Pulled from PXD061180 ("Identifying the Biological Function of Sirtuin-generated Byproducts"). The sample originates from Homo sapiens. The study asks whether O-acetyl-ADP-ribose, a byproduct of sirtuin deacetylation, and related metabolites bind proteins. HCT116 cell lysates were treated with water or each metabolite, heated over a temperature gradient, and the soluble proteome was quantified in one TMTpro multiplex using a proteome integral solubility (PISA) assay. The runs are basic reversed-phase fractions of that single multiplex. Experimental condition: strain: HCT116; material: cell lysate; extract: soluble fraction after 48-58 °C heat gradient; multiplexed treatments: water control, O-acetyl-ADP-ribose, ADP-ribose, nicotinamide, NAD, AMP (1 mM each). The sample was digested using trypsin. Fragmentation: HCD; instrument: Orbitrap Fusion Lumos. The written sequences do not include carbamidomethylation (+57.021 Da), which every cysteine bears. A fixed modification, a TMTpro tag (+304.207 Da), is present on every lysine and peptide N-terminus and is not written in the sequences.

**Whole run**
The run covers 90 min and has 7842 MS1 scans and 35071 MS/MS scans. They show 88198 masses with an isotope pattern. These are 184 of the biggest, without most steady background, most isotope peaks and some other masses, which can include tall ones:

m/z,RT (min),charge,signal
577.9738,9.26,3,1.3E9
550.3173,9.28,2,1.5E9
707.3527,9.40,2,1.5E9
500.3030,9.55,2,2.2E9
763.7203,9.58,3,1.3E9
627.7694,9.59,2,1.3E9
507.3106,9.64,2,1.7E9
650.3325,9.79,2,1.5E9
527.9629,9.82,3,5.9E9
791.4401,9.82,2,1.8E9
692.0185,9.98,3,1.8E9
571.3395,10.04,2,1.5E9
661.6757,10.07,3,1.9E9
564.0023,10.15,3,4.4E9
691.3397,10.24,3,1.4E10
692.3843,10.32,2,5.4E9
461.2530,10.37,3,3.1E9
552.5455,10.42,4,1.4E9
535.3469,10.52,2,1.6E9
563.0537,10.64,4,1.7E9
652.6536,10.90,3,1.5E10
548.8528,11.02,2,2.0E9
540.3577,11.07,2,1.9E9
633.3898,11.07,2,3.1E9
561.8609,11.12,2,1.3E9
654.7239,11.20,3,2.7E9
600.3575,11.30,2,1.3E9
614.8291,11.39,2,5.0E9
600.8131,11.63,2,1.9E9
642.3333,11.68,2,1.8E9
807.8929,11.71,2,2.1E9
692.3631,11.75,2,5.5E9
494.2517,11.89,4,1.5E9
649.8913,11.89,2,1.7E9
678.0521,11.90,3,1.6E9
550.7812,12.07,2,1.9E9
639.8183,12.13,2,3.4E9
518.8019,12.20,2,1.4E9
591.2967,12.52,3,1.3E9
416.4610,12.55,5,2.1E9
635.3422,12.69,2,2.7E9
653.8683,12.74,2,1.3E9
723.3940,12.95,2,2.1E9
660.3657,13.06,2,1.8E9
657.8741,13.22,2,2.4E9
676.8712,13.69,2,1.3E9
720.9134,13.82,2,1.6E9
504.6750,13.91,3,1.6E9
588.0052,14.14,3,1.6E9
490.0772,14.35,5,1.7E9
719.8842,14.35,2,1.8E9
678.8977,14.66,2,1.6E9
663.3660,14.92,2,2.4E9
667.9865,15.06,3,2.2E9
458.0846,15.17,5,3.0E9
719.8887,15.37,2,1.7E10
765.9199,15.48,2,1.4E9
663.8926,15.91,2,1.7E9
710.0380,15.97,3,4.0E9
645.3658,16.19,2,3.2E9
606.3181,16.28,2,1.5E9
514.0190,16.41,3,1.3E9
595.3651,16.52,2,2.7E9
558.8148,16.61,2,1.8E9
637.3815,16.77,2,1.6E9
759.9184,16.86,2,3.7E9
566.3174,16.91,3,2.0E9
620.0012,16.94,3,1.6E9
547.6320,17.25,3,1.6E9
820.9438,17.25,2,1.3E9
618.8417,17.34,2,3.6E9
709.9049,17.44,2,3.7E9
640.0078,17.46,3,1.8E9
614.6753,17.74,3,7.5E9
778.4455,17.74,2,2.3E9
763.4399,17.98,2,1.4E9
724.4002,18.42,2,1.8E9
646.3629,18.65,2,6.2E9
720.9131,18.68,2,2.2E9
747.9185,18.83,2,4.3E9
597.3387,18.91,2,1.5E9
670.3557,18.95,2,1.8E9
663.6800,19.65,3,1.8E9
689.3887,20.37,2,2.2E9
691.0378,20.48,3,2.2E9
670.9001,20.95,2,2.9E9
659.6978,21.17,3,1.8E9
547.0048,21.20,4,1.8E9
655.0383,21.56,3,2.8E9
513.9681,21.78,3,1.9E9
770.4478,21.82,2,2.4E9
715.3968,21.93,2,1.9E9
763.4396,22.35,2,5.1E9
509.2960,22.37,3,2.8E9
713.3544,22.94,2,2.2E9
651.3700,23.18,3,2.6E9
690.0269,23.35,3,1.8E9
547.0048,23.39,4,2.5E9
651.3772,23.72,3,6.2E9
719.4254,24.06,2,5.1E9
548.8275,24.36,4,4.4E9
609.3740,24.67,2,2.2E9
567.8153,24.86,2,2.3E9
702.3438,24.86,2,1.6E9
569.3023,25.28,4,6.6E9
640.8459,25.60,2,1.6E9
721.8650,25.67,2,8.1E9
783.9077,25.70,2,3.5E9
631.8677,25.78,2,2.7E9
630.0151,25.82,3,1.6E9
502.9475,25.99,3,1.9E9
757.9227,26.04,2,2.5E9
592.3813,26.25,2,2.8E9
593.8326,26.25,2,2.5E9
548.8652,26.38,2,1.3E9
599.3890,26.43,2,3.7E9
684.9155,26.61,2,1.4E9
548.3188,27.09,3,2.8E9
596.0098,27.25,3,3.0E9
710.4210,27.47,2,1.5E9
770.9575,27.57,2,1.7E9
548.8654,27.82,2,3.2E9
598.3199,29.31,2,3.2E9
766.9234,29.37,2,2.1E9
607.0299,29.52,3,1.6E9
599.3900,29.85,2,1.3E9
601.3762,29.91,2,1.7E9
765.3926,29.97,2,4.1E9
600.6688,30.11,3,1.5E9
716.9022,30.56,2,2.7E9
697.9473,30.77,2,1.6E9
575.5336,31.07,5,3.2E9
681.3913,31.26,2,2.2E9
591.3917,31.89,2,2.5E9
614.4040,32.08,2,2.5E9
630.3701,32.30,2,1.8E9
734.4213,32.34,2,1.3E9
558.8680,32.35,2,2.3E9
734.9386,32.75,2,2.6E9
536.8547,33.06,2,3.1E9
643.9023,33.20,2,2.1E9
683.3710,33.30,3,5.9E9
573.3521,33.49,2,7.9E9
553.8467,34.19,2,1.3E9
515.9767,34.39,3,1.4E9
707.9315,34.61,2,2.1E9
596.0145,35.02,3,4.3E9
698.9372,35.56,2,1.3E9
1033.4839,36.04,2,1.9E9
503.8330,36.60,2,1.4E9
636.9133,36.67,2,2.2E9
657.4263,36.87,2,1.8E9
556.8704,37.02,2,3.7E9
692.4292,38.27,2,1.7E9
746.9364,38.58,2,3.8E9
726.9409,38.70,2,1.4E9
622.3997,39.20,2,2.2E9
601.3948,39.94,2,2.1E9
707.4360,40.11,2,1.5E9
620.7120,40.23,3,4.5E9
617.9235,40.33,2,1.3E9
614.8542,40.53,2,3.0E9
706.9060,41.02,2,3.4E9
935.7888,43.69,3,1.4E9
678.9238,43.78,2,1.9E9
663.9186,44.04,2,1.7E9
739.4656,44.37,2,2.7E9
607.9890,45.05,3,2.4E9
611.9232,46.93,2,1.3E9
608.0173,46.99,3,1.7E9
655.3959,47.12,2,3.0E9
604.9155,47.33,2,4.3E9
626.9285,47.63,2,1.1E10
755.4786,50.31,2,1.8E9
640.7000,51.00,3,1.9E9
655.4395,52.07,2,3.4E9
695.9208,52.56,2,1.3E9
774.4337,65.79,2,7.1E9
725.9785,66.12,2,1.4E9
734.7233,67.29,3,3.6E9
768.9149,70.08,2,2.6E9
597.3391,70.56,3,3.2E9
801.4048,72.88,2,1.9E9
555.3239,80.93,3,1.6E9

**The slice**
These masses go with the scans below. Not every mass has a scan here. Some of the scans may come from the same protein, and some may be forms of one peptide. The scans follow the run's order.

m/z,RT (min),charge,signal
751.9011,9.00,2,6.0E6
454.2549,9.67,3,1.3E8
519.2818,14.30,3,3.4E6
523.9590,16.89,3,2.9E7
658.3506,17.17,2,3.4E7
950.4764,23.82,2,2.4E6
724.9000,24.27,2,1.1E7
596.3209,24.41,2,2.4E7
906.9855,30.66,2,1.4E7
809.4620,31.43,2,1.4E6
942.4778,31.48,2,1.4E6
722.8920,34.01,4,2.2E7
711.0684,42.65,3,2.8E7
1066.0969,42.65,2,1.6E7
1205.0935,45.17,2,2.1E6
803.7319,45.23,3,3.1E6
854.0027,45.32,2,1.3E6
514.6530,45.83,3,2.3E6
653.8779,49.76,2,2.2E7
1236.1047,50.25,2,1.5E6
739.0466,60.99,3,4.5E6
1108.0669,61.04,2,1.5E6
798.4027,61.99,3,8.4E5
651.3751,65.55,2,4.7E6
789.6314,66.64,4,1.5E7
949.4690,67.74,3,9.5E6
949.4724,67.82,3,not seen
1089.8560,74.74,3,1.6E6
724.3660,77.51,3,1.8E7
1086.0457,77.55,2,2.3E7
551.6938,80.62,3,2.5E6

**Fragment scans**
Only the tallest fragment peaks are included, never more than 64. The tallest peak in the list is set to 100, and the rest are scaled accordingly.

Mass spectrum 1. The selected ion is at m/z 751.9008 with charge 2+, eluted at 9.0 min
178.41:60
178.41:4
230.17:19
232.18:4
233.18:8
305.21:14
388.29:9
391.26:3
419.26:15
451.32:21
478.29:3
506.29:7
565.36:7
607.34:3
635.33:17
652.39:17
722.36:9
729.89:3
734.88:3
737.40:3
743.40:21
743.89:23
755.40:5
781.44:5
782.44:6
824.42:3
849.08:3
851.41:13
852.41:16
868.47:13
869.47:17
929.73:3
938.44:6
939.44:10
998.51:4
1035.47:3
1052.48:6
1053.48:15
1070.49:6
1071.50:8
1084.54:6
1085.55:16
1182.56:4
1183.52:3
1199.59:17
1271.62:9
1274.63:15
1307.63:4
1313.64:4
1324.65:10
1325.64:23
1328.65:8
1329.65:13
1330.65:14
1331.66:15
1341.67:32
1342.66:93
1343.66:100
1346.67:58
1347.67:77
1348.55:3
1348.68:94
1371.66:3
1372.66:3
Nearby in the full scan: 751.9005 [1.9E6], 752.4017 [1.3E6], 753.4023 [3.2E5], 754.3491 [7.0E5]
Putative peptide: NSESESNK, probability 0.99
Annotated peaks:
* 305.21 = cleaved tag
* 391.26 = a1
* 419.26 = b1
* 451.32 = y1
* 478.29 = a2
* 506.29 = b2
* 565.36 = y2
* 607.34 = a3
* 635.33 = b3
* 652.39 = y3
* 722.36 = b4
* 781.44 = y4
* 851.41 = b5
* 868.47 = y5
* 938.44 = b6
* 1052.48 = b7
* 1084.54 = y7

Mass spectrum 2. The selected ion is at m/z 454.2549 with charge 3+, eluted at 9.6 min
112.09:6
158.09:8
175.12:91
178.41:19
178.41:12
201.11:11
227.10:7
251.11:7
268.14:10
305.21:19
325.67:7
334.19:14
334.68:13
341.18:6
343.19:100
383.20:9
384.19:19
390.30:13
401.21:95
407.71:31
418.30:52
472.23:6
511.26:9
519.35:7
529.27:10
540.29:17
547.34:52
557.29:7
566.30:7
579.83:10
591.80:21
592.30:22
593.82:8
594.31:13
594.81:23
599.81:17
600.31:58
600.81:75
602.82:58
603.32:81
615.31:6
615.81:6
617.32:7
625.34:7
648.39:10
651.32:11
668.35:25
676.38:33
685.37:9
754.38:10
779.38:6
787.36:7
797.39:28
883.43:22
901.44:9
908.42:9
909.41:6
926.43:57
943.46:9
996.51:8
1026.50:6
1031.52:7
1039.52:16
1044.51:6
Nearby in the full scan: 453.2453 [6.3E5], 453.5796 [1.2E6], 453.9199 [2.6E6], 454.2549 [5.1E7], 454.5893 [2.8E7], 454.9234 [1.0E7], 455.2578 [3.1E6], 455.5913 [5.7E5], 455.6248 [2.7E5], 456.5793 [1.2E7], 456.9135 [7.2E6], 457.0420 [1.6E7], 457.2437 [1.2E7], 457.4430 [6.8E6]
Putative peptide: LEEQRPER, probability 0.99
Annotated peaks:
* 112.09 = Imm-R-NH3
* 158.09 = y1-NH3
* 175.12 = y1
* 201.11 = y3^2+
* 227.10 = internal PE
* 305.21 = cleaved tag
* 334.19 = y5-H2O^2+
* 334.68 = y5-NH3^2+
* 343.19 = y5^2+
* 383.20 = y3-H2O
* 384.19 = y3-NH3
* 390.30 = a1
* 401.21 = y3
* 407.71 = y6^2+
* 418.30 = b1
* 472.23 = y7^2+
* 511.26 = internal EQRP
* 519.35 = a2
* 540.29 = y4-NH3
* 547.34 = b2
* 593.82 = b7^2+
* 648.39 = a3
* 668.35 = y5-NH3
* 676.38 = b3
* 685.37 = y5
* 797.39 = y6-NH3
* 926.43 = y7-NH3
* 943.46 = y7

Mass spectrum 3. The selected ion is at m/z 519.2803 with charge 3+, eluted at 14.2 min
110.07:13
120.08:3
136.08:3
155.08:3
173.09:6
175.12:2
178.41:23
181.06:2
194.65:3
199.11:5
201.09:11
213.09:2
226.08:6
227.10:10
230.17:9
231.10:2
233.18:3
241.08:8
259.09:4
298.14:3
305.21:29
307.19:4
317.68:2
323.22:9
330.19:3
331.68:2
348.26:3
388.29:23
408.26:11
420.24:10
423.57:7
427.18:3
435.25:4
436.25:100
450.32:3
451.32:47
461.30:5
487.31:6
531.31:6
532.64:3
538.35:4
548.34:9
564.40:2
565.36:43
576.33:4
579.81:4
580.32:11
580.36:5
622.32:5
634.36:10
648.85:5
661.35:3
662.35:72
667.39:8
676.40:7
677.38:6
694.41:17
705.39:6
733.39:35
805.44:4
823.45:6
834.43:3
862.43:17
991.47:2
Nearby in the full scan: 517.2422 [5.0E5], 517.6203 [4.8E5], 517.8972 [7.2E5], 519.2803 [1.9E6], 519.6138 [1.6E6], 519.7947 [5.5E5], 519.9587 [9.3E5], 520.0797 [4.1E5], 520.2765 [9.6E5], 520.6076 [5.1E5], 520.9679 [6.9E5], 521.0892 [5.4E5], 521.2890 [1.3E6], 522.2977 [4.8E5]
Putative peptide: MPEAEENK, probability 0.99
Annotated peaks:
* 173.09 = internal EA-CO
* 199.11 = internal PE-CO
* 201.09 = internal EA
* 227.10 = internal PE
* 231.10 = internal EE-CO
* 241.08 = internal EE-H2O
* 259.09 = internal EE
* 298.14 = internal PEA
* 305.21 = cleaved tag
* 408.26 = a1
* 427.18 = internal PEAE
* 436.25 = b1
* 451.32 = y1
* 548.34 = y2-NH3
* 565.36 = y2
* 634.36 = a3
* 662.35 = b3
* 676.40 = y3-H2O
* 677.38 = y3-NH3
* 694.41 = y3
* 705.39 = a4
* 733.39 = b4
* 805.44 = y4-H2O
* 823.45 = y4
* 834.43 = a5
* 862.43 = b5
* 991.47 = b6

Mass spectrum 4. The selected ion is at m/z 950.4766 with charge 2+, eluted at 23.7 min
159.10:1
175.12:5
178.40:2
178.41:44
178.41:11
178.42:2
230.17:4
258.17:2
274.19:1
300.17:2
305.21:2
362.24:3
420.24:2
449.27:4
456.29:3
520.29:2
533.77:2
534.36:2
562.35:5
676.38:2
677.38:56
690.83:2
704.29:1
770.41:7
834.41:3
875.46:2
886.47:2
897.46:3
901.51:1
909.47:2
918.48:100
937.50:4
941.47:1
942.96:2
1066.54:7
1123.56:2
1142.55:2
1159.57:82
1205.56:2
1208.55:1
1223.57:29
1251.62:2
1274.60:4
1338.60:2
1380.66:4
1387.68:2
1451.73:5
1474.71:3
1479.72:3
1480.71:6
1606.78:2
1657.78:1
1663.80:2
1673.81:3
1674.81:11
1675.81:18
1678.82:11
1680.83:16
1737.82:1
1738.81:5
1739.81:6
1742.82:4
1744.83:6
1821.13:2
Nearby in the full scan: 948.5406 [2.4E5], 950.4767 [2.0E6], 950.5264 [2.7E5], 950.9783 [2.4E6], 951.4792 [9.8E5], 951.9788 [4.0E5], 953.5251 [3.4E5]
Putative peptide: GSLDPYEGQEVM[+15.9949]VR, probability 0.99
Annotated peaks:
* 175.12 = y1
* 274.19 = y2
* 305.21 = cleaved tag
* 362.24 = b1
* 449.27 = b2
* 456.29 = y4-CH4SO
* 520.29 = y4
* 534.36 = a3
* 562.35 = b3
* 677.38 = b4
* 704.29 = internal PYEGQE
* 770.41 = y7-CH4SO
* 834.41 = y7
* 918.48 = prec-CH4SO^2+
* 937.50 = b6
* 941.47 = prec-H2O^2+
* 1066.54 = b7
* 1123.56 = b8
* 1159.57 = y10-CH4SO
* 1205.56 = y10-H2O
* 1223.57 = y10
* 1251.62 = b9
* 1274.60 = y11-CH4SO
* 1338.60 = y11
* 1380.66 = b10
* 1387.68 = y12-CH4SO
* 1451.73 = a11
* 1474.71 = y13-CH4SO
* 1479.72 = b11

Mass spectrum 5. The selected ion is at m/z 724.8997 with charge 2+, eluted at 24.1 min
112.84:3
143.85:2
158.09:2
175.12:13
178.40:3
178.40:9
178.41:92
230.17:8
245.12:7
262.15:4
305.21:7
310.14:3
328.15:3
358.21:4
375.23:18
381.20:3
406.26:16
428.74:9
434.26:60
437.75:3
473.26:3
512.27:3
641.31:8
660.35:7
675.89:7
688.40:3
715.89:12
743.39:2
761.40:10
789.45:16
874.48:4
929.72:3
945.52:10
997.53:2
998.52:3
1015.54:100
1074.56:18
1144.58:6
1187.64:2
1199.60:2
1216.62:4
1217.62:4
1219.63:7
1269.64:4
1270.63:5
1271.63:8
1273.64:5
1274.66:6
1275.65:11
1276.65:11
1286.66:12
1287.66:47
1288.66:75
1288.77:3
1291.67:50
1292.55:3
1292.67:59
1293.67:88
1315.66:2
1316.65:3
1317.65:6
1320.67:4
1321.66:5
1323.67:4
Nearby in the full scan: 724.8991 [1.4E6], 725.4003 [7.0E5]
Putative peptide: EPETLAEISR, probability 0.99
Annotated peaks:
* 158.09 = y1-NH3
* 175.12 = y1
* 245.12 = y2-NH3
* 262.15 = y2
* 305.21 = cleaved tag
* 310.14 = internal PET-H2O
* 328.15 = internal PET
* 358.21 = y3-NH3
* 375.23 = y3
* 406.26 = a1
* 434.26 = b1
* 512.27 = internal PETLA
* 641.31 = internal PETLAE
* 660.35 = b3
* 688.40 = y6
* 715.89 = prec-H2O^2+
* 743.39 = b4-H2O
* 761.40 = b4
* 789.45 = y7
* 874.48 = b5
* 945.52 = b6
* 997.53 = y9-H2O
* 998.52 = y9-NH3
* 1015.54 = y9
* 1074.56 = b7

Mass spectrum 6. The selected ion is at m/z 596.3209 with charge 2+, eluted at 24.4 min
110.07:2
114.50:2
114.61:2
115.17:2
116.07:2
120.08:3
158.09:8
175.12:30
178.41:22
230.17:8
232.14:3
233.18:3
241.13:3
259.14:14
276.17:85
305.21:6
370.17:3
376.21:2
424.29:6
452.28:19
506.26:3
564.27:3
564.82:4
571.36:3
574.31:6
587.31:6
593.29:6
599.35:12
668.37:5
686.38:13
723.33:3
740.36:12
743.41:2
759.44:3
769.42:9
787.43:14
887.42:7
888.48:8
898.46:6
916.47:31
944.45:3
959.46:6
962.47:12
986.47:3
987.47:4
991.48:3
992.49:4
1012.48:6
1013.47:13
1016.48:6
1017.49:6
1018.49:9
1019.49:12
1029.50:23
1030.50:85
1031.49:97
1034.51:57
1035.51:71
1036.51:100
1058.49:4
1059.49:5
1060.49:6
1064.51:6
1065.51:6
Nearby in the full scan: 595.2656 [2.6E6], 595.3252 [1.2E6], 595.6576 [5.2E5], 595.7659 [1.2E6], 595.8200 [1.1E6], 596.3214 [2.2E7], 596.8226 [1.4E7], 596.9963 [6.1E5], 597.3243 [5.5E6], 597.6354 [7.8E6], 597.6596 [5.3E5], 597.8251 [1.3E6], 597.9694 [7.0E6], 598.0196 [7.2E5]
Putative peptide: FFSTETR, probability 0.99
Annotated peaks:
* 120.08 = Imm-F
* 158.09 = y1-NH3
* 175.12 = y1
* 259.14 = y2-NH3
* 276.17 = y2
* 305.21 = cleaved tag
* 424.29 = a1
* 452.28 = b1
* 506.26 = y4
* 571.36 = a2
* 587.31 = prec-H2O^2+
* 593.29 = y5
* 599.35 = b2
* 668.37 = b3-H2O
* 686.38 = b3
* 723.33 = y6-NH3
* 740.36 = y6
* 759.44 = a4
* 769.42 = b4-H2O
* 787.43 = b4
* 888.48 = a5
* 898.46 = b5-H2O
* 916.47 = b5

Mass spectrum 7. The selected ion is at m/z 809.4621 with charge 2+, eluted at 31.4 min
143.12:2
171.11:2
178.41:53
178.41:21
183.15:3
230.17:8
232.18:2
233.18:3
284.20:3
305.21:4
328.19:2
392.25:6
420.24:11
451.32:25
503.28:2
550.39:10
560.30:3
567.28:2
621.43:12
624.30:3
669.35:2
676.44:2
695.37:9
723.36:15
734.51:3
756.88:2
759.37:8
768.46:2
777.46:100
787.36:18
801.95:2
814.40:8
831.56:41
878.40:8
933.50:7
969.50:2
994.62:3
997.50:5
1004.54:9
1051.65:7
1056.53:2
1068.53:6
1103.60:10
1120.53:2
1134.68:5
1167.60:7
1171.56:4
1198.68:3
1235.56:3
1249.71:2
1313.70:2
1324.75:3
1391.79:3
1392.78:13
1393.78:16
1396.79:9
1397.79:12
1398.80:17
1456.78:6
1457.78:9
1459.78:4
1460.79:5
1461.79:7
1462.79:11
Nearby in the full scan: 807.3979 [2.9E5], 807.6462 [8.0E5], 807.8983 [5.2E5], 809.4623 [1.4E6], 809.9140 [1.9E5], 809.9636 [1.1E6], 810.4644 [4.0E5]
Putative peptide: DM[+15.9949]GYPLAVK, probability 0.99
Annotated peaks:
* 284.20 = internal LAV
* 305.21 = cleaved tag
* 392.25 = a1
* 420.24 = b1
* 451.32 = y1
* 503.28 = b2-CH4SO
* 550.39 = y2
* 560.30 = b3-CH4SO
* 567.28 = b2
* 621.43 = y3
* 624.30 = b3
* 723.36 = b4-CH4SO
* 734.51 = y4
* 759.37 = a4
* 777.46 = prec-CH4SO^2+
* 787.36 = b4
* 831.56 = y5
* 933.50 = b6-CH4SO
* 969.50 = a6
* 994.62 = y6
* 997.50 = b6
* 1004.54 = b7-CH4SO
* 1051.65 = y7
* 1068.53 = b7
* 1103.60 = b8-CH4SO
* 1134.68 = y8-CH4SO
* 1167.60 = b8
* 1198.68 = y8

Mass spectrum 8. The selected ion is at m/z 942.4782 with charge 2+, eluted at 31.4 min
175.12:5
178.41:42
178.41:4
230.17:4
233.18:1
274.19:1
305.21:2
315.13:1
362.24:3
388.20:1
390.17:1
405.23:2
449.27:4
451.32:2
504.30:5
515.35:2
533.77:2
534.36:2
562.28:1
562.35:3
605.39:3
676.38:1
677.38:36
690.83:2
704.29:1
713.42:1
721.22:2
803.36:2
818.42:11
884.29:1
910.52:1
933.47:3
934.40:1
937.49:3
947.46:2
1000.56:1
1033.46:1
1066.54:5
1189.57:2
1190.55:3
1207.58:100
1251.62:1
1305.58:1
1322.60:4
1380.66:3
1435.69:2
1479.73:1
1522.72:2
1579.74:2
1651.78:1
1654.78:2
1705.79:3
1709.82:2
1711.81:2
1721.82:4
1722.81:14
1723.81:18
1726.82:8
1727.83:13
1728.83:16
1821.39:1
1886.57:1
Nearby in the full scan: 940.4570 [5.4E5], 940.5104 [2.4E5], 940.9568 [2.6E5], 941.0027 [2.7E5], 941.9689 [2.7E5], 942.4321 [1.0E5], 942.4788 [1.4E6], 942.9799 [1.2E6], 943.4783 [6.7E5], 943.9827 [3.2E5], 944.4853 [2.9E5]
Against scan 4, this peptide measures about 16.00 Da lighter. Recurring here: that scan's b4, b6, b7, b9, b10, b11, y1 and y2. Shifted by that mass: that scan's y4 to 504.30, y7 to 818.42, y10 to 1207.58, y11 to 1322.60.
Putative peptide: GSLDPYEGQEVMVR, probability 0.99
Annotated peaks:
* 175.12 = y1
* 274.19 = y2
* 305.21 = cleaved tag
* 315.13 = internal EGQ
* 362.24 = b1
* 388.20 = y3-NH3
* 390.17 = internal PYE
* 405.23 = y3
* 449.27 = b2
* 504.30 = y4
* 534.36 = a3
* 562.35 = b3
* 677.38 = b4
* 704.29 = internal PYEGQE
* 818.42 = y7
* 933.47 = prec-H2O^2+
* 937.49 = b6
* 947.46 = y8
* 1066.54 = b7
* 1189.57 = y10-H2O
* 1190.55 = y10-NH3
* 1207.58 = y10
* 1251.62 = b9
* 1305.58 = y11-NH3
* 1322.60 = y11
* 1380.66 = b10
* 1435.69 = y12
* 1479.73 = b11
* 1522.72 = y13
* 1709.82 = b13

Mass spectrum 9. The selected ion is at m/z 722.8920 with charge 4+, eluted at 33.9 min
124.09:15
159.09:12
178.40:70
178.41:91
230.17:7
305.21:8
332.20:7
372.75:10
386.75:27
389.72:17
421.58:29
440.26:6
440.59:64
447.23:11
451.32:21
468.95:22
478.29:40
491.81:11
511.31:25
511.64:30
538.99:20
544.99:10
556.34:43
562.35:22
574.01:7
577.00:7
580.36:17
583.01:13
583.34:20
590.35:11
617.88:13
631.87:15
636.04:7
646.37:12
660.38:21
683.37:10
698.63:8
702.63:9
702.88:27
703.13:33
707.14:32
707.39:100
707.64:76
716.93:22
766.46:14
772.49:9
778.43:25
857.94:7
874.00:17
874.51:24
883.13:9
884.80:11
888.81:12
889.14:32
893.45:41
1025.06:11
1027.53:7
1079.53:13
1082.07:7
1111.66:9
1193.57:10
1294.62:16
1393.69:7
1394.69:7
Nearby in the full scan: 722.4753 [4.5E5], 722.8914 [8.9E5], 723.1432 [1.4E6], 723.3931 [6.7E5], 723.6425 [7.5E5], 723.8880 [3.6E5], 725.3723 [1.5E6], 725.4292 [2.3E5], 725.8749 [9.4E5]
Putative peptide: unassigned

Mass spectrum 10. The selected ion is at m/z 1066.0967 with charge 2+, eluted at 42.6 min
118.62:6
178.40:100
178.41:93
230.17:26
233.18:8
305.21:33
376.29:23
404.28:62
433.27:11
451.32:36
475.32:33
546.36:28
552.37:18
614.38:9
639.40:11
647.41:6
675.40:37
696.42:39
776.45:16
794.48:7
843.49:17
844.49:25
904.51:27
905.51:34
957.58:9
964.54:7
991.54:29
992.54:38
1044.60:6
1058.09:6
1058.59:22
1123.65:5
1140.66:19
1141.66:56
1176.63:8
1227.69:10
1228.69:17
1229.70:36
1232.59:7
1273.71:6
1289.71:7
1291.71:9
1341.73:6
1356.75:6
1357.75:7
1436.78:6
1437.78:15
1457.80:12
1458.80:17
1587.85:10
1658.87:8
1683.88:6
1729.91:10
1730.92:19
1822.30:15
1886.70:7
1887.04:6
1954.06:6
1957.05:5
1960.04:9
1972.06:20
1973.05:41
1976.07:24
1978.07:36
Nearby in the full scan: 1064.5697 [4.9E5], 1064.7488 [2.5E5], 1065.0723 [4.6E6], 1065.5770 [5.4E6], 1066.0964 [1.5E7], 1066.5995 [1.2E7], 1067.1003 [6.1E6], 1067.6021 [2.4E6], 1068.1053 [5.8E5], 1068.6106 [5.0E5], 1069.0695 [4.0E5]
Putative peptide: VAAETQSPSLFGSTK, probability 0.99
Annotated peaks:
* 305.21 = cleaved tag
* 376.29 = a1
* 404.28 = b1
* 451.32 = y1
* 475.32 = b2
* 546.36 = b3
* 552.37 = y2
* 639.40 = y3
* 647.41 = a4
* 675.40 = b4
* 696.42 = y4
* 776.45 = b5
* 843.49 = y5
* 904.51 = b6
* 991.54 = b7
* 1140.66 = y8
* 1227.69 = y9

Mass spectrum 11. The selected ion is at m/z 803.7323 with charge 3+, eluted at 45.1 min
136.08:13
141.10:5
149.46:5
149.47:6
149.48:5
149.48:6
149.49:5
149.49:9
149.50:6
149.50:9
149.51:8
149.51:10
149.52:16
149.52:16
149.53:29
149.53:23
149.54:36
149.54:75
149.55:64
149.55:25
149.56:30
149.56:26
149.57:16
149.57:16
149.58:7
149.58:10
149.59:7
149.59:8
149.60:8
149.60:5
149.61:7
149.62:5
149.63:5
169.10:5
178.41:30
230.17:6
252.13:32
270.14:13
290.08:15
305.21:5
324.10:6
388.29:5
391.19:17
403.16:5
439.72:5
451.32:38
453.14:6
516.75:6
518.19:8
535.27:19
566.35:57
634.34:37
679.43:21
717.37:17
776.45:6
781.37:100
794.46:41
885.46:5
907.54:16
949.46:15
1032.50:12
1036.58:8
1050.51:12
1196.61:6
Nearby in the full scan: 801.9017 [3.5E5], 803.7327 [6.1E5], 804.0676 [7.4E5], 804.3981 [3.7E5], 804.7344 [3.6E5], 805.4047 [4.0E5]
Putative peptide: DDVM[+15.9949]PATYCEIDLDK, probability 0.99
Annotated peaks:
* 136.08 = Imm-Y
* 252.13 = internal PAT-H2O
* 270.14 = internal PAT
* 305.21 = cleaved tag
* 403.16 = internal CEI
* 451.32 = y1
* 453.14 = internal YCE
* 518.19 = internal CEID
* 535.27 = b2
* 566.35 = y2
* 634.34 = b3
* 679.43 = y3
* 717.37 = b4-CH4SO
* 776.45 = y4-H2O
* 781.37 = b4
* 794.46 = y4
* 885.46 = b6-CH4SO
* 907.54 = y5
* 949.46 = b6
* 1032.50 = b7-H2O
* 1036.58 = y6
* 1050.51 = b7
* 1196.61 = y7

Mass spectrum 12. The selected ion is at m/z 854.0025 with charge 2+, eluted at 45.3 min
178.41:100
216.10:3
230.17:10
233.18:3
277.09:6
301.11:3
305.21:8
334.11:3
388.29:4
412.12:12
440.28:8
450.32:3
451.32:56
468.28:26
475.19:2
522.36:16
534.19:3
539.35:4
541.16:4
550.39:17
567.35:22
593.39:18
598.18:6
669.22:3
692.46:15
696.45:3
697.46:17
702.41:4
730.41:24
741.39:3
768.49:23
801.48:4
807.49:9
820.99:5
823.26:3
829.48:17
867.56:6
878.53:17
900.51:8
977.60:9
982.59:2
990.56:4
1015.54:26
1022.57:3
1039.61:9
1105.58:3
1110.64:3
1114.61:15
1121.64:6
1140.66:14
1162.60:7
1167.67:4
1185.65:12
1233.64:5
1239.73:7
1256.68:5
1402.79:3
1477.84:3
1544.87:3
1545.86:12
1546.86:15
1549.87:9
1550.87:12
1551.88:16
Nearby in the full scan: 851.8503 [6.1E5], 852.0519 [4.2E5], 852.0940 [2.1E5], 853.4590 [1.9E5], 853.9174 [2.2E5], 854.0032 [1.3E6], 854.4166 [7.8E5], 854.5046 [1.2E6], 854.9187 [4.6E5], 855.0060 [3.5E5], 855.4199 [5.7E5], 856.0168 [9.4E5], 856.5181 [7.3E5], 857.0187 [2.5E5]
Putative peptide: YVYVADVAAK, probability 0.99
Annotated peaks:
* 305.21 = cleaved tag
* 440.28 = a1
* 451.32 = y1
* 468.28 = b1
* 522.36 = y2
* 539.35 = a2
* 567.35 = b2
* 593.39 = y3
* 692.46 = y4
* 702.41 = a3
* 730.41 = b3
* 801.48 = a4
* 807.49 = y5
* 829.48 = b4
* 878.53 = y6
* 900.51 = b5
* 977.60 = y7
* 1015.54 = b6
* 1114.61 = b7
* 1140.66 = y8
* 1185.65 = b8
* 1239.73 = y9
* 1256.68 = b9

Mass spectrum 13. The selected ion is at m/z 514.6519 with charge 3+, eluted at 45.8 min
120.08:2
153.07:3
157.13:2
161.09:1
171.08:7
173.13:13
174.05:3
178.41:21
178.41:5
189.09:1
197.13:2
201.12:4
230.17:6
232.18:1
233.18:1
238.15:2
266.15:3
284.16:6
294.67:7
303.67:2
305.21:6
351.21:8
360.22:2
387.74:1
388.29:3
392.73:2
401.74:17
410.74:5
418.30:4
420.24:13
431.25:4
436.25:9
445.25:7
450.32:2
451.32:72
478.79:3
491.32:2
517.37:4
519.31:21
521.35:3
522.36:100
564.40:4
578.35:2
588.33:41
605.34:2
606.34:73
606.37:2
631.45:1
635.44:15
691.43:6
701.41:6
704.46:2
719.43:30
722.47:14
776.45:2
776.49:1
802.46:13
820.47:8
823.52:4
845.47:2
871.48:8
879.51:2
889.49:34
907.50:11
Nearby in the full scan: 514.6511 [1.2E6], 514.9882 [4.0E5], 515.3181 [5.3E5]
Putative peptide: DVSLTSLAK, probability 0.99
Annotated peaks:
* 161.09 = internal TS-CO
* 171.08 = internal TS-H2O
* 173.13 = internal SL-CO
* 189.09 = internal TS
* 201.12 = internal SL
* 305.21 = cleaved tag
* 420.24 = b1
* 451.32 = y1
* 491.32 = a2
* 519.31 = b2
* 522.36 = y2
* 578.35 = a3
* 588.33 = b3-H2O
* 606.34 = b3
* 635.44 = y3
* 691.43 = a4
* 701.41 = b4-H2O
* 704.46 = y4-H2O
* 719.43 = b4
* 722.47 = y4
* 802.46 = b5-H2O
* 820.47 = b5
* 823.52 = y5
* 879.51 = a6
* 889.49 = b6-H2O
* 907.50 = b6

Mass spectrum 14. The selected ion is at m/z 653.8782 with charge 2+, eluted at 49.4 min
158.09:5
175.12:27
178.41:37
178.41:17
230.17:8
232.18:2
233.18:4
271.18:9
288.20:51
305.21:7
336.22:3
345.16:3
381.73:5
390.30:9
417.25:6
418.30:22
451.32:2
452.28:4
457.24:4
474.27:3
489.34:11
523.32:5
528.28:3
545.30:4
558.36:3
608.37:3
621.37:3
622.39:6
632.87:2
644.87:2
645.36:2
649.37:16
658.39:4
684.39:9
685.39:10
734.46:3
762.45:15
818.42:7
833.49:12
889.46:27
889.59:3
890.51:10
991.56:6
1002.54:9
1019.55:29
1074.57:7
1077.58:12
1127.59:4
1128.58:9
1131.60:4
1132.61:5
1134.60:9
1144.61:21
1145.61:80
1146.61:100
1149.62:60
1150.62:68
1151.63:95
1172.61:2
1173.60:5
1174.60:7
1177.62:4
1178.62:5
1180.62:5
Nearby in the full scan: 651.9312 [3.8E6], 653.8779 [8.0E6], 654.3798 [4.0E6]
Putative peptide: LACLAGELR, probability 0.99
Annotated peaks:
* 158.09 = y1-NH3
* 175.12 = y1
* 271.18 = y2-NH3
* 288.20 = y2
* 305.21 = cleaved tag
* 345.16 = internal ACL
* 390.30 = a1
* 417.25 = y3
* 418.30 = b1
* 457.24 = y4-NH3
* 474.27 = y4
* 489.34 = b2
* 528.28 = y5-NH3
* 545.30 = y5
* 621.37 = a3
* 644.87 = prec-H2O^2+
* 645.36 = prec-NH3^2+
* 649.37 = b3
* 658.39 = y6
* 734.46 = a4
* 762.45 = b4
* 818.42 = y7
* 833.49 = b5
* 889.46 = y8
* 890.51 = b6
* 991.56 = a7
* 1019.55 = b7

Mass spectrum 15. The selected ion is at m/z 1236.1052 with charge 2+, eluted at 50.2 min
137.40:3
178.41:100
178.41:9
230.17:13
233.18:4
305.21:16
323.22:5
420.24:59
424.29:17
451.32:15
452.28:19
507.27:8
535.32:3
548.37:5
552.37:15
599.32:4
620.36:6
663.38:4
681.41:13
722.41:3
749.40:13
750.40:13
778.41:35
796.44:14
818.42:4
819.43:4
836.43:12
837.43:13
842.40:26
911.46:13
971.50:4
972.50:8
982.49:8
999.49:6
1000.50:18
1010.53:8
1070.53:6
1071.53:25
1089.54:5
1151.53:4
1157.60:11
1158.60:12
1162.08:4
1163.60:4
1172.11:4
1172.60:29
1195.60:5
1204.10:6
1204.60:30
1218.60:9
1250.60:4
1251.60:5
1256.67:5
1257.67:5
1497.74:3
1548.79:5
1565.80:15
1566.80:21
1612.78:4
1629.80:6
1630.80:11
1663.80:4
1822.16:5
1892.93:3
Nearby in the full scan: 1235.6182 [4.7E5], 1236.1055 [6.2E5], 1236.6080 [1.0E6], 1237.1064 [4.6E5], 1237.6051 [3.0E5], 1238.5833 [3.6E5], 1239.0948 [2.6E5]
Putative peptide: FM[+15.9949]QDPM[+15.9949]EVFVDDETK, probability 0.99
Annotated peaks:
* 305.21 = cleaved tag
* 424.29 = a1
* 451.32 = y1
* 452.28 = b1
* 535.32 = b2-CH4SO
* 552.37 = y2
* 599.32 = b2
* 663.38 = b3-CH4SO
* 681.41 = y3
* 778.41 = b4-CH4SO
* 796.44 = y4
* 842.40 = b4
* 911.46 = y5
* 1010.53 = y6
* 1151.53 = b7-CH4SO
* 1157.60 = y7
* 1158.60 = y7 iso1
* 1204.10 = prec-CH4SO^2+
* 1250.60 = b8-CH4SO
* 1251.60 = b8-CH4SO iso1
* 1256.67 = y8
* 1257.67 = y8 iso1
* 1565.80 = y11-CH4SO
* 1566.80 = y11-CH4SO iso1
* 1612.78 = y11-NH3
* 1629.80 = y11
* 1630.80 = y11 iso1

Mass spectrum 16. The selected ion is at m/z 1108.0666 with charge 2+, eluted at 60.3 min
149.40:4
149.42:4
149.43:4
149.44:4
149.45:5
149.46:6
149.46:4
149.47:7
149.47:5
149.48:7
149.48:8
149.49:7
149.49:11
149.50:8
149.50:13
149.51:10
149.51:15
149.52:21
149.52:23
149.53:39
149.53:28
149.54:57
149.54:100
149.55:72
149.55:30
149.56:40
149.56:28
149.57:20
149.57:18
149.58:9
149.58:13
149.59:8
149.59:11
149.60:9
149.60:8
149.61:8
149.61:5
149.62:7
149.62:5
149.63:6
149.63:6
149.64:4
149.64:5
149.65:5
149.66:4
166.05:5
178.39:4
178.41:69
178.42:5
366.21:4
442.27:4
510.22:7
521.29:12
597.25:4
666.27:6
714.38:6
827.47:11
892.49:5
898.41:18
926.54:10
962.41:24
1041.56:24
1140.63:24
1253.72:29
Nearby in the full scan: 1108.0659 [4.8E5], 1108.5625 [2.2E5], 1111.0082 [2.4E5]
Putative peptide: HSNALVDVLPPEADSSIM[+15.9949], probability 0.85
Annotated peaks:
* 166.05 = y1
* 442.27 = b1
* 714.38 = b4
* 827.47 = b5
* 898.41 = y9-CH4SO
* 926.54 = b6
* 962.41 = y9
* 1041.56 = b7
* 1140.63 = b8
* 1253.72 = b9

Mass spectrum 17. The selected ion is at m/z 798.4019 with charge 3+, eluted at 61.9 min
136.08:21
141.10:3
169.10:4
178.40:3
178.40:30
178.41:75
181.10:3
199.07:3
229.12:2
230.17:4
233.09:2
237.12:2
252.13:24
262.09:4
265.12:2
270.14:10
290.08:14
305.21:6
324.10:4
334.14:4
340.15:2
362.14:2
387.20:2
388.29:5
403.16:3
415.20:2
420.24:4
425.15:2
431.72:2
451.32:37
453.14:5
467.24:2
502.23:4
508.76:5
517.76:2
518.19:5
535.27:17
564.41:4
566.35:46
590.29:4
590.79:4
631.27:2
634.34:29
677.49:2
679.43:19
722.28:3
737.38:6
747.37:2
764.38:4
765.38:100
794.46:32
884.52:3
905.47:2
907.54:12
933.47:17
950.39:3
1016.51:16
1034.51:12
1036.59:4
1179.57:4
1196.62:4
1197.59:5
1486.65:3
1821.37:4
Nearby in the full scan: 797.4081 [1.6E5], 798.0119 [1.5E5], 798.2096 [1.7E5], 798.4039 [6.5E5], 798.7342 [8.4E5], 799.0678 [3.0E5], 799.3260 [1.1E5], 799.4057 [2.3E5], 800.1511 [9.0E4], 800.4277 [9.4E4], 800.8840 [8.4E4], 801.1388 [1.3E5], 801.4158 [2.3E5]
Against scan 11, this peptide measures about 15.99 Da lighter. Recurring here: that scan's b3, y1, y2, y3, y4, y5, y6 and y7. Moved by the same mass: that scan's b4 to 765.38, b6 to 933.47, b7 to 1034.51.
Putative peptide: DDVMPATYCEIDLDK, probability 0.99
Annotated peaks:
* 136.08 = Imm-Y
* 141.10 = internal PA-CO
* 169.10 = internal PA
* 229.12 = internal ID
* 237.12 = internal TY-CO
* 252.13 = internal PAT-H2O
* 262.09 = internal CE-CO
* 265.12 = internal TY
* 270.14 = internal PAT
* 290.08 = internal CE
* 305.21 = cleaved tag
* 324.10 = internal YC
* 403.16 = internal CEI
* 420.24 = b1
* 425.15 = internal TYC
* 451.32 = y1
* 453.14 = internal YCE
* 518.19 = internal CEID
* 535.27 = b2
* 566.35 = y2
* 634.34 = b3
* 679.43 = y3
* 722.28 = internal PATYCE
* 737.38 = a4
* 747.37 = b4-H2O
* 765.38 = b4
* 794.46 = y4
* 905.47 = a6
* 907.54 = y5
* 933.47 = b6
* 1016.51 = b7-H2O
* 1034.51 = b7
* 1036.59 = y6
* 1179.57 = b8-H2O
* 1196.62 = y7
* 1197.59 = b8
* 1486.65 = b10

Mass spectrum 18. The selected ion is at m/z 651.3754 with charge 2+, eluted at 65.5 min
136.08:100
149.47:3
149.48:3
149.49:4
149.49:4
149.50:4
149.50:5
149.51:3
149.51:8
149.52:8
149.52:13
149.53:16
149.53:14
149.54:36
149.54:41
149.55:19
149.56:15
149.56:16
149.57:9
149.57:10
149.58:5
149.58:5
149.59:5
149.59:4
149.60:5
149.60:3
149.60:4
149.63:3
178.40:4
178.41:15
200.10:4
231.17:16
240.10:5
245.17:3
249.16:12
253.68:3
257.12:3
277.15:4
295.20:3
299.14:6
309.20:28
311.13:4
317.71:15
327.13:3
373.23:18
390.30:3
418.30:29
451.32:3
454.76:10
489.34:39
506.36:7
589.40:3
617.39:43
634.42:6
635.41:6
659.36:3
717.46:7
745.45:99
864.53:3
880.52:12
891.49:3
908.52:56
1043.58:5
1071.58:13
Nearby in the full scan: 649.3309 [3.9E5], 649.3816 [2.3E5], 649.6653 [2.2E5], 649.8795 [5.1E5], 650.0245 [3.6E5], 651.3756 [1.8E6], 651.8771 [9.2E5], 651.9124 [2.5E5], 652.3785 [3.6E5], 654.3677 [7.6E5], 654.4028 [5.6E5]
Putative peptide: LAQQYYLV, probability 0.99
Annotated peaks:
* 136.08 = Imm-Y
* 200.10 = internal AQ
* 231.17 = y2
* 249.16 = internal YL-CO
* 257.12 = internal QQ
* 277.15 = internal YL
* 299.14 = internal YY-CO
* 327.13 = internal YY
* 390.30 = a1
* 418.30 = b1
* 489.34 = b2
* 589.40 = a3
* 617.39 = b3
* 717.46 = a4
* 745.45 = b4
* 880.52 = a5
* 891.49 = b5-NH3
* 908.52 = b5
* 1043.58 = a6
* 1071.58 = b6

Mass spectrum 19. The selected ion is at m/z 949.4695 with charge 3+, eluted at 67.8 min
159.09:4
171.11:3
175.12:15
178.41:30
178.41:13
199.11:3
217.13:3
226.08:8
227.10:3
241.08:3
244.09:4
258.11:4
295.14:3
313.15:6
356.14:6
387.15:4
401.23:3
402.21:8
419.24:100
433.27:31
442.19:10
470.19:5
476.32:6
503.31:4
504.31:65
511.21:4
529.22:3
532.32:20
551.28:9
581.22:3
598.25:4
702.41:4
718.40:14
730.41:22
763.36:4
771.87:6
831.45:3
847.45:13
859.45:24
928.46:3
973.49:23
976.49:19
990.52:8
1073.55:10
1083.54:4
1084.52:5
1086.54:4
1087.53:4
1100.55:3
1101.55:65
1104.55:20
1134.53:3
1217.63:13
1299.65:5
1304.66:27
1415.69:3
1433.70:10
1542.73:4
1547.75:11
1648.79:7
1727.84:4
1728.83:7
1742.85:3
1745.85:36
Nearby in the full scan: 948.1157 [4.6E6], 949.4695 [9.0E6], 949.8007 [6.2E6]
Putative peptide: QAPEENQPTNESLQEEWIPFR, probability 0.99
Annotated peaks:
* 159.09 = Imm-W
* 171.11 = internal PT-CO
* 175.12 = y1
* 199.11 = internal PT
* 226.08 = internal EN-H2O
* 227.10 = internal PE
* 244.09 = internal EN
* 258.11 = internal QE
* 295.14 = internal PTN-H2O
* 313.15 = internal PTN
* 356.14 = internal PEE
* 387.15 = internal QEE
* 401.23 = y3-H2O
* 402.21 = y3-NH3
* 419.24 = y3
* 433.27 = b1
* 442.19 = internal PTNE
* 470.19 = internal PEEN
* 476.32 = a2
* 504.31 = b2
* 529.22 = internal PTNES
* 532.32 = y4
* 598.25 = internal PEENQ
* 702.41 = a4
* 718.40 = y5
* 730.41 = b4
* 831.45 = a5
* 847.45 = y6
* 859.45 = b5
* 928.46 = y15-H2O^2+
* 973.49 = b6
* 976.49 = y7
* 1073.55 = a7
* 1083.54 = b7-H2O
* 1084.52 = b7-NH3
* 1086.54 = y8-H2O
* 1087.53 = y8-NH3
* 1101.55 = b7
* 1104.55 = y8
* 1217.63 = y9
* 1299.65 = b9
* 1304.66 = y10
* 1415.69 = y11-H2O
* 1433.70 = y11
* 1542.73 = b11
* 1547.75 = y12
* 1648.79 = y13
* 1727.84 = y14-H2O
* 1728.83 = y14-NH3
* 1742.85 = b13
* 1745.85 = y14

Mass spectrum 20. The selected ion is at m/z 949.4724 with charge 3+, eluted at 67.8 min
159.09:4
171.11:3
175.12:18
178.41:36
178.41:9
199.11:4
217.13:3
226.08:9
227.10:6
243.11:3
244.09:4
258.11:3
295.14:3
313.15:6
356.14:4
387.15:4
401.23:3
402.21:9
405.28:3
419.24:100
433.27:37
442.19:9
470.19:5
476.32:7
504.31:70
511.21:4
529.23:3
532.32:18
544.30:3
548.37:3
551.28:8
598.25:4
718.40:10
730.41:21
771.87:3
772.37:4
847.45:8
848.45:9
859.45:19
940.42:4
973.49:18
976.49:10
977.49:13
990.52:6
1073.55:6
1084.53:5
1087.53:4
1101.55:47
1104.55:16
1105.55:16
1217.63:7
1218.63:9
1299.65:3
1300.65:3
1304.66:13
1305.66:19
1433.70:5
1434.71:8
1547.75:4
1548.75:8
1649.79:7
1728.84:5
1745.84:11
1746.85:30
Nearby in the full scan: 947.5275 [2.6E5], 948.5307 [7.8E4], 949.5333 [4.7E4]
Same precursor as scan 19 and at about the same time. Recurring here: scan 19's y6, y7, y8, y9, y10, y11, y12 and y14.
Putative peptide: QAPEENQPTNESLQEEWIPFR, probability 0.99
Annotated peaks:
* 159.09 = Imm-W
* 171.11 = internal PT-CO
* 175.12 = y1
* 199.11 = internal PT
* 226.08 = internal EN-H2O
* 227.10 = internal PE
* 243.11 = internal NQ
* 244.09 = internal EN
* 258.11 = internal QE
* 295.14 = internal PTN-H2O
* 313.15 = internal PTN
* 356.14 = internal PEE
* 387.15 = internal QEE
* 401.23 = y3-H2O
* 402.21 = y3-NH3
* 405.28 = a1
* 419.24 = y3
* 433.27 = b1
* 442.19 = internal PTNE
* 470.19 = internal PEEN
* 476.32 = a2
* 504.31 = b2
* 529.23 = internal PTNES
* 532.32 = y4
* 598.25 = internal PEENQ
* 718.40 = y5
* 730.41 = b4
* 847.45 = y6
* 848.45 = y6 iso1
* 859.45 = b5
* 973.49 = b6
* 976.49 = y7
* 1073.55 = a7
* 1084.53 = b7-NH3
* 1087.53 = y8-NH3
* 1101.55 = b7
* 1104.55 = y8
* 1105.55 = y8 iso1
* 1217.63 = y9
* 1218.63 = y9 iso1
* 1299.65 = b9
* 1300.65 = b9 iso1
* 1304.66 = y10
* 1305.66 = y10 iso1
* 1433.70 = y11
* 1434.71 = y11 iso1
* 1547.75 = y12
* 1728.84 = y14-NH3
* 1745.84 = y14

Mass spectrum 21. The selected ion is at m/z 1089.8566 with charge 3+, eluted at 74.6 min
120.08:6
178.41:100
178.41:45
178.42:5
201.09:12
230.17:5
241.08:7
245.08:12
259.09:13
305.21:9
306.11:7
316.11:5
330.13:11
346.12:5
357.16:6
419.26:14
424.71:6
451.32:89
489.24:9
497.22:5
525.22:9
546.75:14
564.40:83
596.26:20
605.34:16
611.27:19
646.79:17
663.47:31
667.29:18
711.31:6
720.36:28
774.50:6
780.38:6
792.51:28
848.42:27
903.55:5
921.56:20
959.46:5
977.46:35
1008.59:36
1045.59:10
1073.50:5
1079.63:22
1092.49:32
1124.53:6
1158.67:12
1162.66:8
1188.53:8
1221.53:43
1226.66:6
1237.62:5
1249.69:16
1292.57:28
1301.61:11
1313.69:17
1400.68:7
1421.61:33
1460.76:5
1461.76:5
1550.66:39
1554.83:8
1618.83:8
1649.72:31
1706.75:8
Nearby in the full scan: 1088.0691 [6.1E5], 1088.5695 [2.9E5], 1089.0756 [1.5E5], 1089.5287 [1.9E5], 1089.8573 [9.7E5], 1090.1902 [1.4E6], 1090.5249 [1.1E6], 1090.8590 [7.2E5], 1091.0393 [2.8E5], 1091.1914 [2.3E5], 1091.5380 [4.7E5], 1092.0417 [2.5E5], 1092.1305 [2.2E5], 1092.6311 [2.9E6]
Putative peptide: NWDQEDEAEEVGTFSM[+15.9949]ASEEVLK, probability 0.99
Annotated peaks:
* 120.08 = Imm-F
* 201.09 = internal EA
* 241.08 = internal EE-H2O
* 245.08 = internal ED
* 259.09 = internal EE
* 305.21 = cleaved tag
* 306.11 = internal SM[+15.9949]A
* 316.11 = internal DEA
* 330.13 = internal EAE
* 346.12 = internal SEE
* 419.26 = b1
* 451.32 = y1
* 564.40 = y2
* 605.34 = b2
* 663.47 = y3
* 720.36 = b3
* 774.50 = y4-H2O
* 792.51 = y4
* 848.42 = b4
* 903.55 = y5-H2O
* 921.56 = y5
* 959.46 = b5-H2O
* 977.46 = b5
* 1008.59 = y6
* 1079.63 = y7
* 1092.49 = b6
* 1162.66 = y8-CH4SO
* 1221.53 = b7
* 1226.66 = y8
* 1249.69 = y9-CH4SO
* 1292.57 = b8
* 1313.69 = y9
* 1421.61 = b9
* 1460.76 = y10
* 1461.76 = y10 iso1
* 1550.66 = b10
* 1554.83 = y12-CH4SO
* 1618.83 = y12
* 1649.72 = b11
* 1706.75 = b12

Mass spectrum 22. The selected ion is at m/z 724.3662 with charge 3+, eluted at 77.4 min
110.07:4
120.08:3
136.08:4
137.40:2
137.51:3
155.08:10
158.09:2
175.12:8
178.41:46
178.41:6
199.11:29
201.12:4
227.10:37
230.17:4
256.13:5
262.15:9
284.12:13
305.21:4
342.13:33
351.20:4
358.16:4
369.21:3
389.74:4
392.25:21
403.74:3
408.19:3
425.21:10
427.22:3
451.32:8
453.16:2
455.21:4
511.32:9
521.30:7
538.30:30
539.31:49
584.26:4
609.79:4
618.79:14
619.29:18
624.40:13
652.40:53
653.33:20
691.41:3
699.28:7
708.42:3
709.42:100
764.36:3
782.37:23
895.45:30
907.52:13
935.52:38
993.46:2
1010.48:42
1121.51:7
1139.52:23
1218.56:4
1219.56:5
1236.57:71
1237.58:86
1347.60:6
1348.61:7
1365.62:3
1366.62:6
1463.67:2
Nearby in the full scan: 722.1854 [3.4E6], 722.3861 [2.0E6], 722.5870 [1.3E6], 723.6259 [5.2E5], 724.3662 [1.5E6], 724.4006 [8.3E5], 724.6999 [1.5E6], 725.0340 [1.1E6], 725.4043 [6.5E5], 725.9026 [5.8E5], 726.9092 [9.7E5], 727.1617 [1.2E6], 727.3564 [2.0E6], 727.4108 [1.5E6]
Putative peptide: SFLGPEPEDLEDLYSR, probability 0.99
Annotated peaks:
* 120.08 = Imm-F
* 136.08 = Imm-Y
* 155.08 = internal GP
* 158.09 = y1-NH3
* 175.12 = y1
* 199.11 = internal PE-CO
* 227.10 = internal PE
* 262.15 = y2
* 284.12 = internal GPE
* 305.21 = cleaved tag
* 342.13 = internal PED
* 358.16 = internal EDL
* 392.25 = b1
* 408.19 = y3-NH3
* 425.21 = y3
* 455.21 = internal PEDL
* 511.32 = a2
* 521.30 = b2-H2O
* 538.30 = y4
* 539.31 = b2
* 584.26 = internal PEDLE
* 609.79 = y10-H2O^2+
* 618.79 = y10^2+
* 619.29 = y10^2+ iso1
* 624.40 = a3
* 652.40 = b3
* 653.33 = y5
* 691.41 = b4-H2O
* 699.28 = internal PEDLED
* 709.42 = b4
* 764.36 = y6-H2O
* 782.37 = y6
* 895.45 = y7
* 907.52 = a6
* 935.52 = b6
* 993.46 = y8-NH3
* 1010.48 = y8
* 1121.51 = y9-H2O
* 1139.52 = y9
* 1218.56 = y10-H2O
* 1219.56 = y10-H2O iso1
* 1236.57 = y10
* 1237.58 = y10 iso1
* 1347.60 = y11-H2O
* 1348.61 = y11-H2O iso1
* 1365.62 = y11

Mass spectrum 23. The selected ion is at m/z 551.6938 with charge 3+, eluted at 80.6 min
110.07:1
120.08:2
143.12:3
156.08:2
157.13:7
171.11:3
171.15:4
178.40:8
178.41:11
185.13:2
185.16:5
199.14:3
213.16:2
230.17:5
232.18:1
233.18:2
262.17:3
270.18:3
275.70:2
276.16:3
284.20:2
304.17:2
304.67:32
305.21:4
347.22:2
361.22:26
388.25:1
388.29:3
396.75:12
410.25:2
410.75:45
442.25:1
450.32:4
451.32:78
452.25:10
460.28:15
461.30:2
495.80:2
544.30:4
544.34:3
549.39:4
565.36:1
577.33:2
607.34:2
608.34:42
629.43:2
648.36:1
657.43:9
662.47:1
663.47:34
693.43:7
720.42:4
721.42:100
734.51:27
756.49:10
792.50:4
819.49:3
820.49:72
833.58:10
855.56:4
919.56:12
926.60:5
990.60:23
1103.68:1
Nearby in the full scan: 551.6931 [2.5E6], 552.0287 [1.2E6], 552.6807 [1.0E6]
Putative peptide: M[+15.9949]VGLVVAIVK, probability 0.99
Annotated peaks:
* 143.12 = internal GL-CO
* 157.13 = internal AI-CO
* 171.11 = internal GL
* 171.15 = internal VV-CO
* 185.13 = internal AI
* 185.16 = internal LV-CO
* 199.14 = internal VV
* 213.16 = internal LV
* 270.18 = internal VGL
* 275.70 = y2^2+
* 284.20 = internal VAI
* 305.21 = cleaved tag
* 451.32 = y1
* 452.25 = b1
* 544.34 = b3-CH4SO
* 608.34 = b3
* 657.43 = b4-CH4SO
* 663.47 = y3
* 693.43 = a4
* 721.42 = b4
* 734.51 = y4
* 756.49 = b5-CH4SO
* 792.50 = a5
* 820.49 = b5
* 833.58 = y5
* 855.56 = b6-CH4SO
* 919.56 = b6
* 926.60 = b7-CH4SO
* 990.60 = b7
* 1103.68 = b8

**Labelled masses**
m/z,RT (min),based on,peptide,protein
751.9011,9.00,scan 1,NSESESNK,NUP50
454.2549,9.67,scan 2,LEEQRPER,TPT1 (or a close relative)
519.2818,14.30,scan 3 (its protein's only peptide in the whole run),MPEAEENK,CCND1 (rests on one peptide)
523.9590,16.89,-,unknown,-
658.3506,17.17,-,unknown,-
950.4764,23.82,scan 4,GSLDPYEGQEVM[+15.9949]VR,PAFAH2
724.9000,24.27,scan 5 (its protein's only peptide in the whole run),EPETLAEISR,FHIP2A (rests on one peptide)
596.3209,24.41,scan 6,FFSTETR,PAFAH2
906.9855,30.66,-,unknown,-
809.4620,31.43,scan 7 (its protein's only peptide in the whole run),DM[+15.9949]GYPLAVK,USP13 (rests on one peptide)
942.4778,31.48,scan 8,GSLDPYEGQEVMVR,PAFAH2
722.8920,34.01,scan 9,unknown,-
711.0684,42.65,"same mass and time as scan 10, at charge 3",VAAETQSPSLFGSTK,NUP50
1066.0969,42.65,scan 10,VAAETQSPSLFGSTK,NUP50
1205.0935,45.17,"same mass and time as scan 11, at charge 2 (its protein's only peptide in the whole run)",DDVM[+15.9949]PATYCEIDLDK,TM9SF3 (rests on one peptide)
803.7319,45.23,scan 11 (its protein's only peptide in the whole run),DDVM[+15.9949]PATYCEIDLDK,TM9SF3 (rests on one peptide)
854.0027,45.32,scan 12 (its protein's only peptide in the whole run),YVYVADVAAK,PON3 (rests on one peptide)
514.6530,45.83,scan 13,DVSLTSLAK,GEMIN4
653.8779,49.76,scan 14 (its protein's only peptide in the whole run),LACLAGELR,CD320 (rests on one peptide)
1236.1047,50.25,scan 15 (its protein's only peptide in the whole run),FM[+15.9949]QDPM[+15.9949]EVFVDDETK,DDX39A (rests on one peptide)
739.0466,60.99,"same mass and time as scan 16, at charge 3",HSNALVDVLPPEADSSIM[+15.9949],PSMC4
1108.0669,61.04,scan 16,HSNALVDVLPPEADSSIM[+15.9949],PSMC4
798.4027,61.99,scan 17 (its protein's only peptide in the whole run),DDVMPATYCEIDLDK,TM9SF3 (rests on one peptide)
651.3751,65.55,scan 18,LAQQYYLV,PSMA2
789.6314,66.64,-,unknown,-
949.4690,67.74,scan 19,QAPEENQPTNESLQEEWIPFR,PAFAH2
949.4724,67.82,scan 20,QAPEENQPTNESLQEEWIPFR,PAFAH2
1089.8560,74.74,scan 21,NWDQEDEAEEVGTFSM[+15.9949]ASEEVLK,NUP50
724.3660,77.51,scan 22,SFLGPEPEDLEDLYSR,PSMC4
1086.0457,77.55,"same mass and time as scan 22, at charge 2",SFLGPEPEDLEDLYSR,PSMC4
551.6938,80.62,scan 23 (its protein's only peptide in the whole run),M[+15.9949]VGLVVAIVK,PUS1 (rests on one peptide)

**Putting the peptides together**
- Scans 1, 10 and 21: 3 peptides of Nuclear pore complex protein Nup50 (NUP50, Q9UKX7). These scans cover residues 14-36 and 207-229 of its 468 residues.
- Scans 4, 6, 8, 19 and 20: 3 peptides of Platelet-activating factor acetylhydrolase 2, cytoplasmic (PAFAH2, Q99487). These scans cover residues 149-169 and 331-351 of its 392 residues.
- Scans 16 and 22: 2 peptides of 26S proteasome regulatory subunit 6B (PSMC4, P43686). These scans cover residues 28-43 and 135-152 of its 418 residues.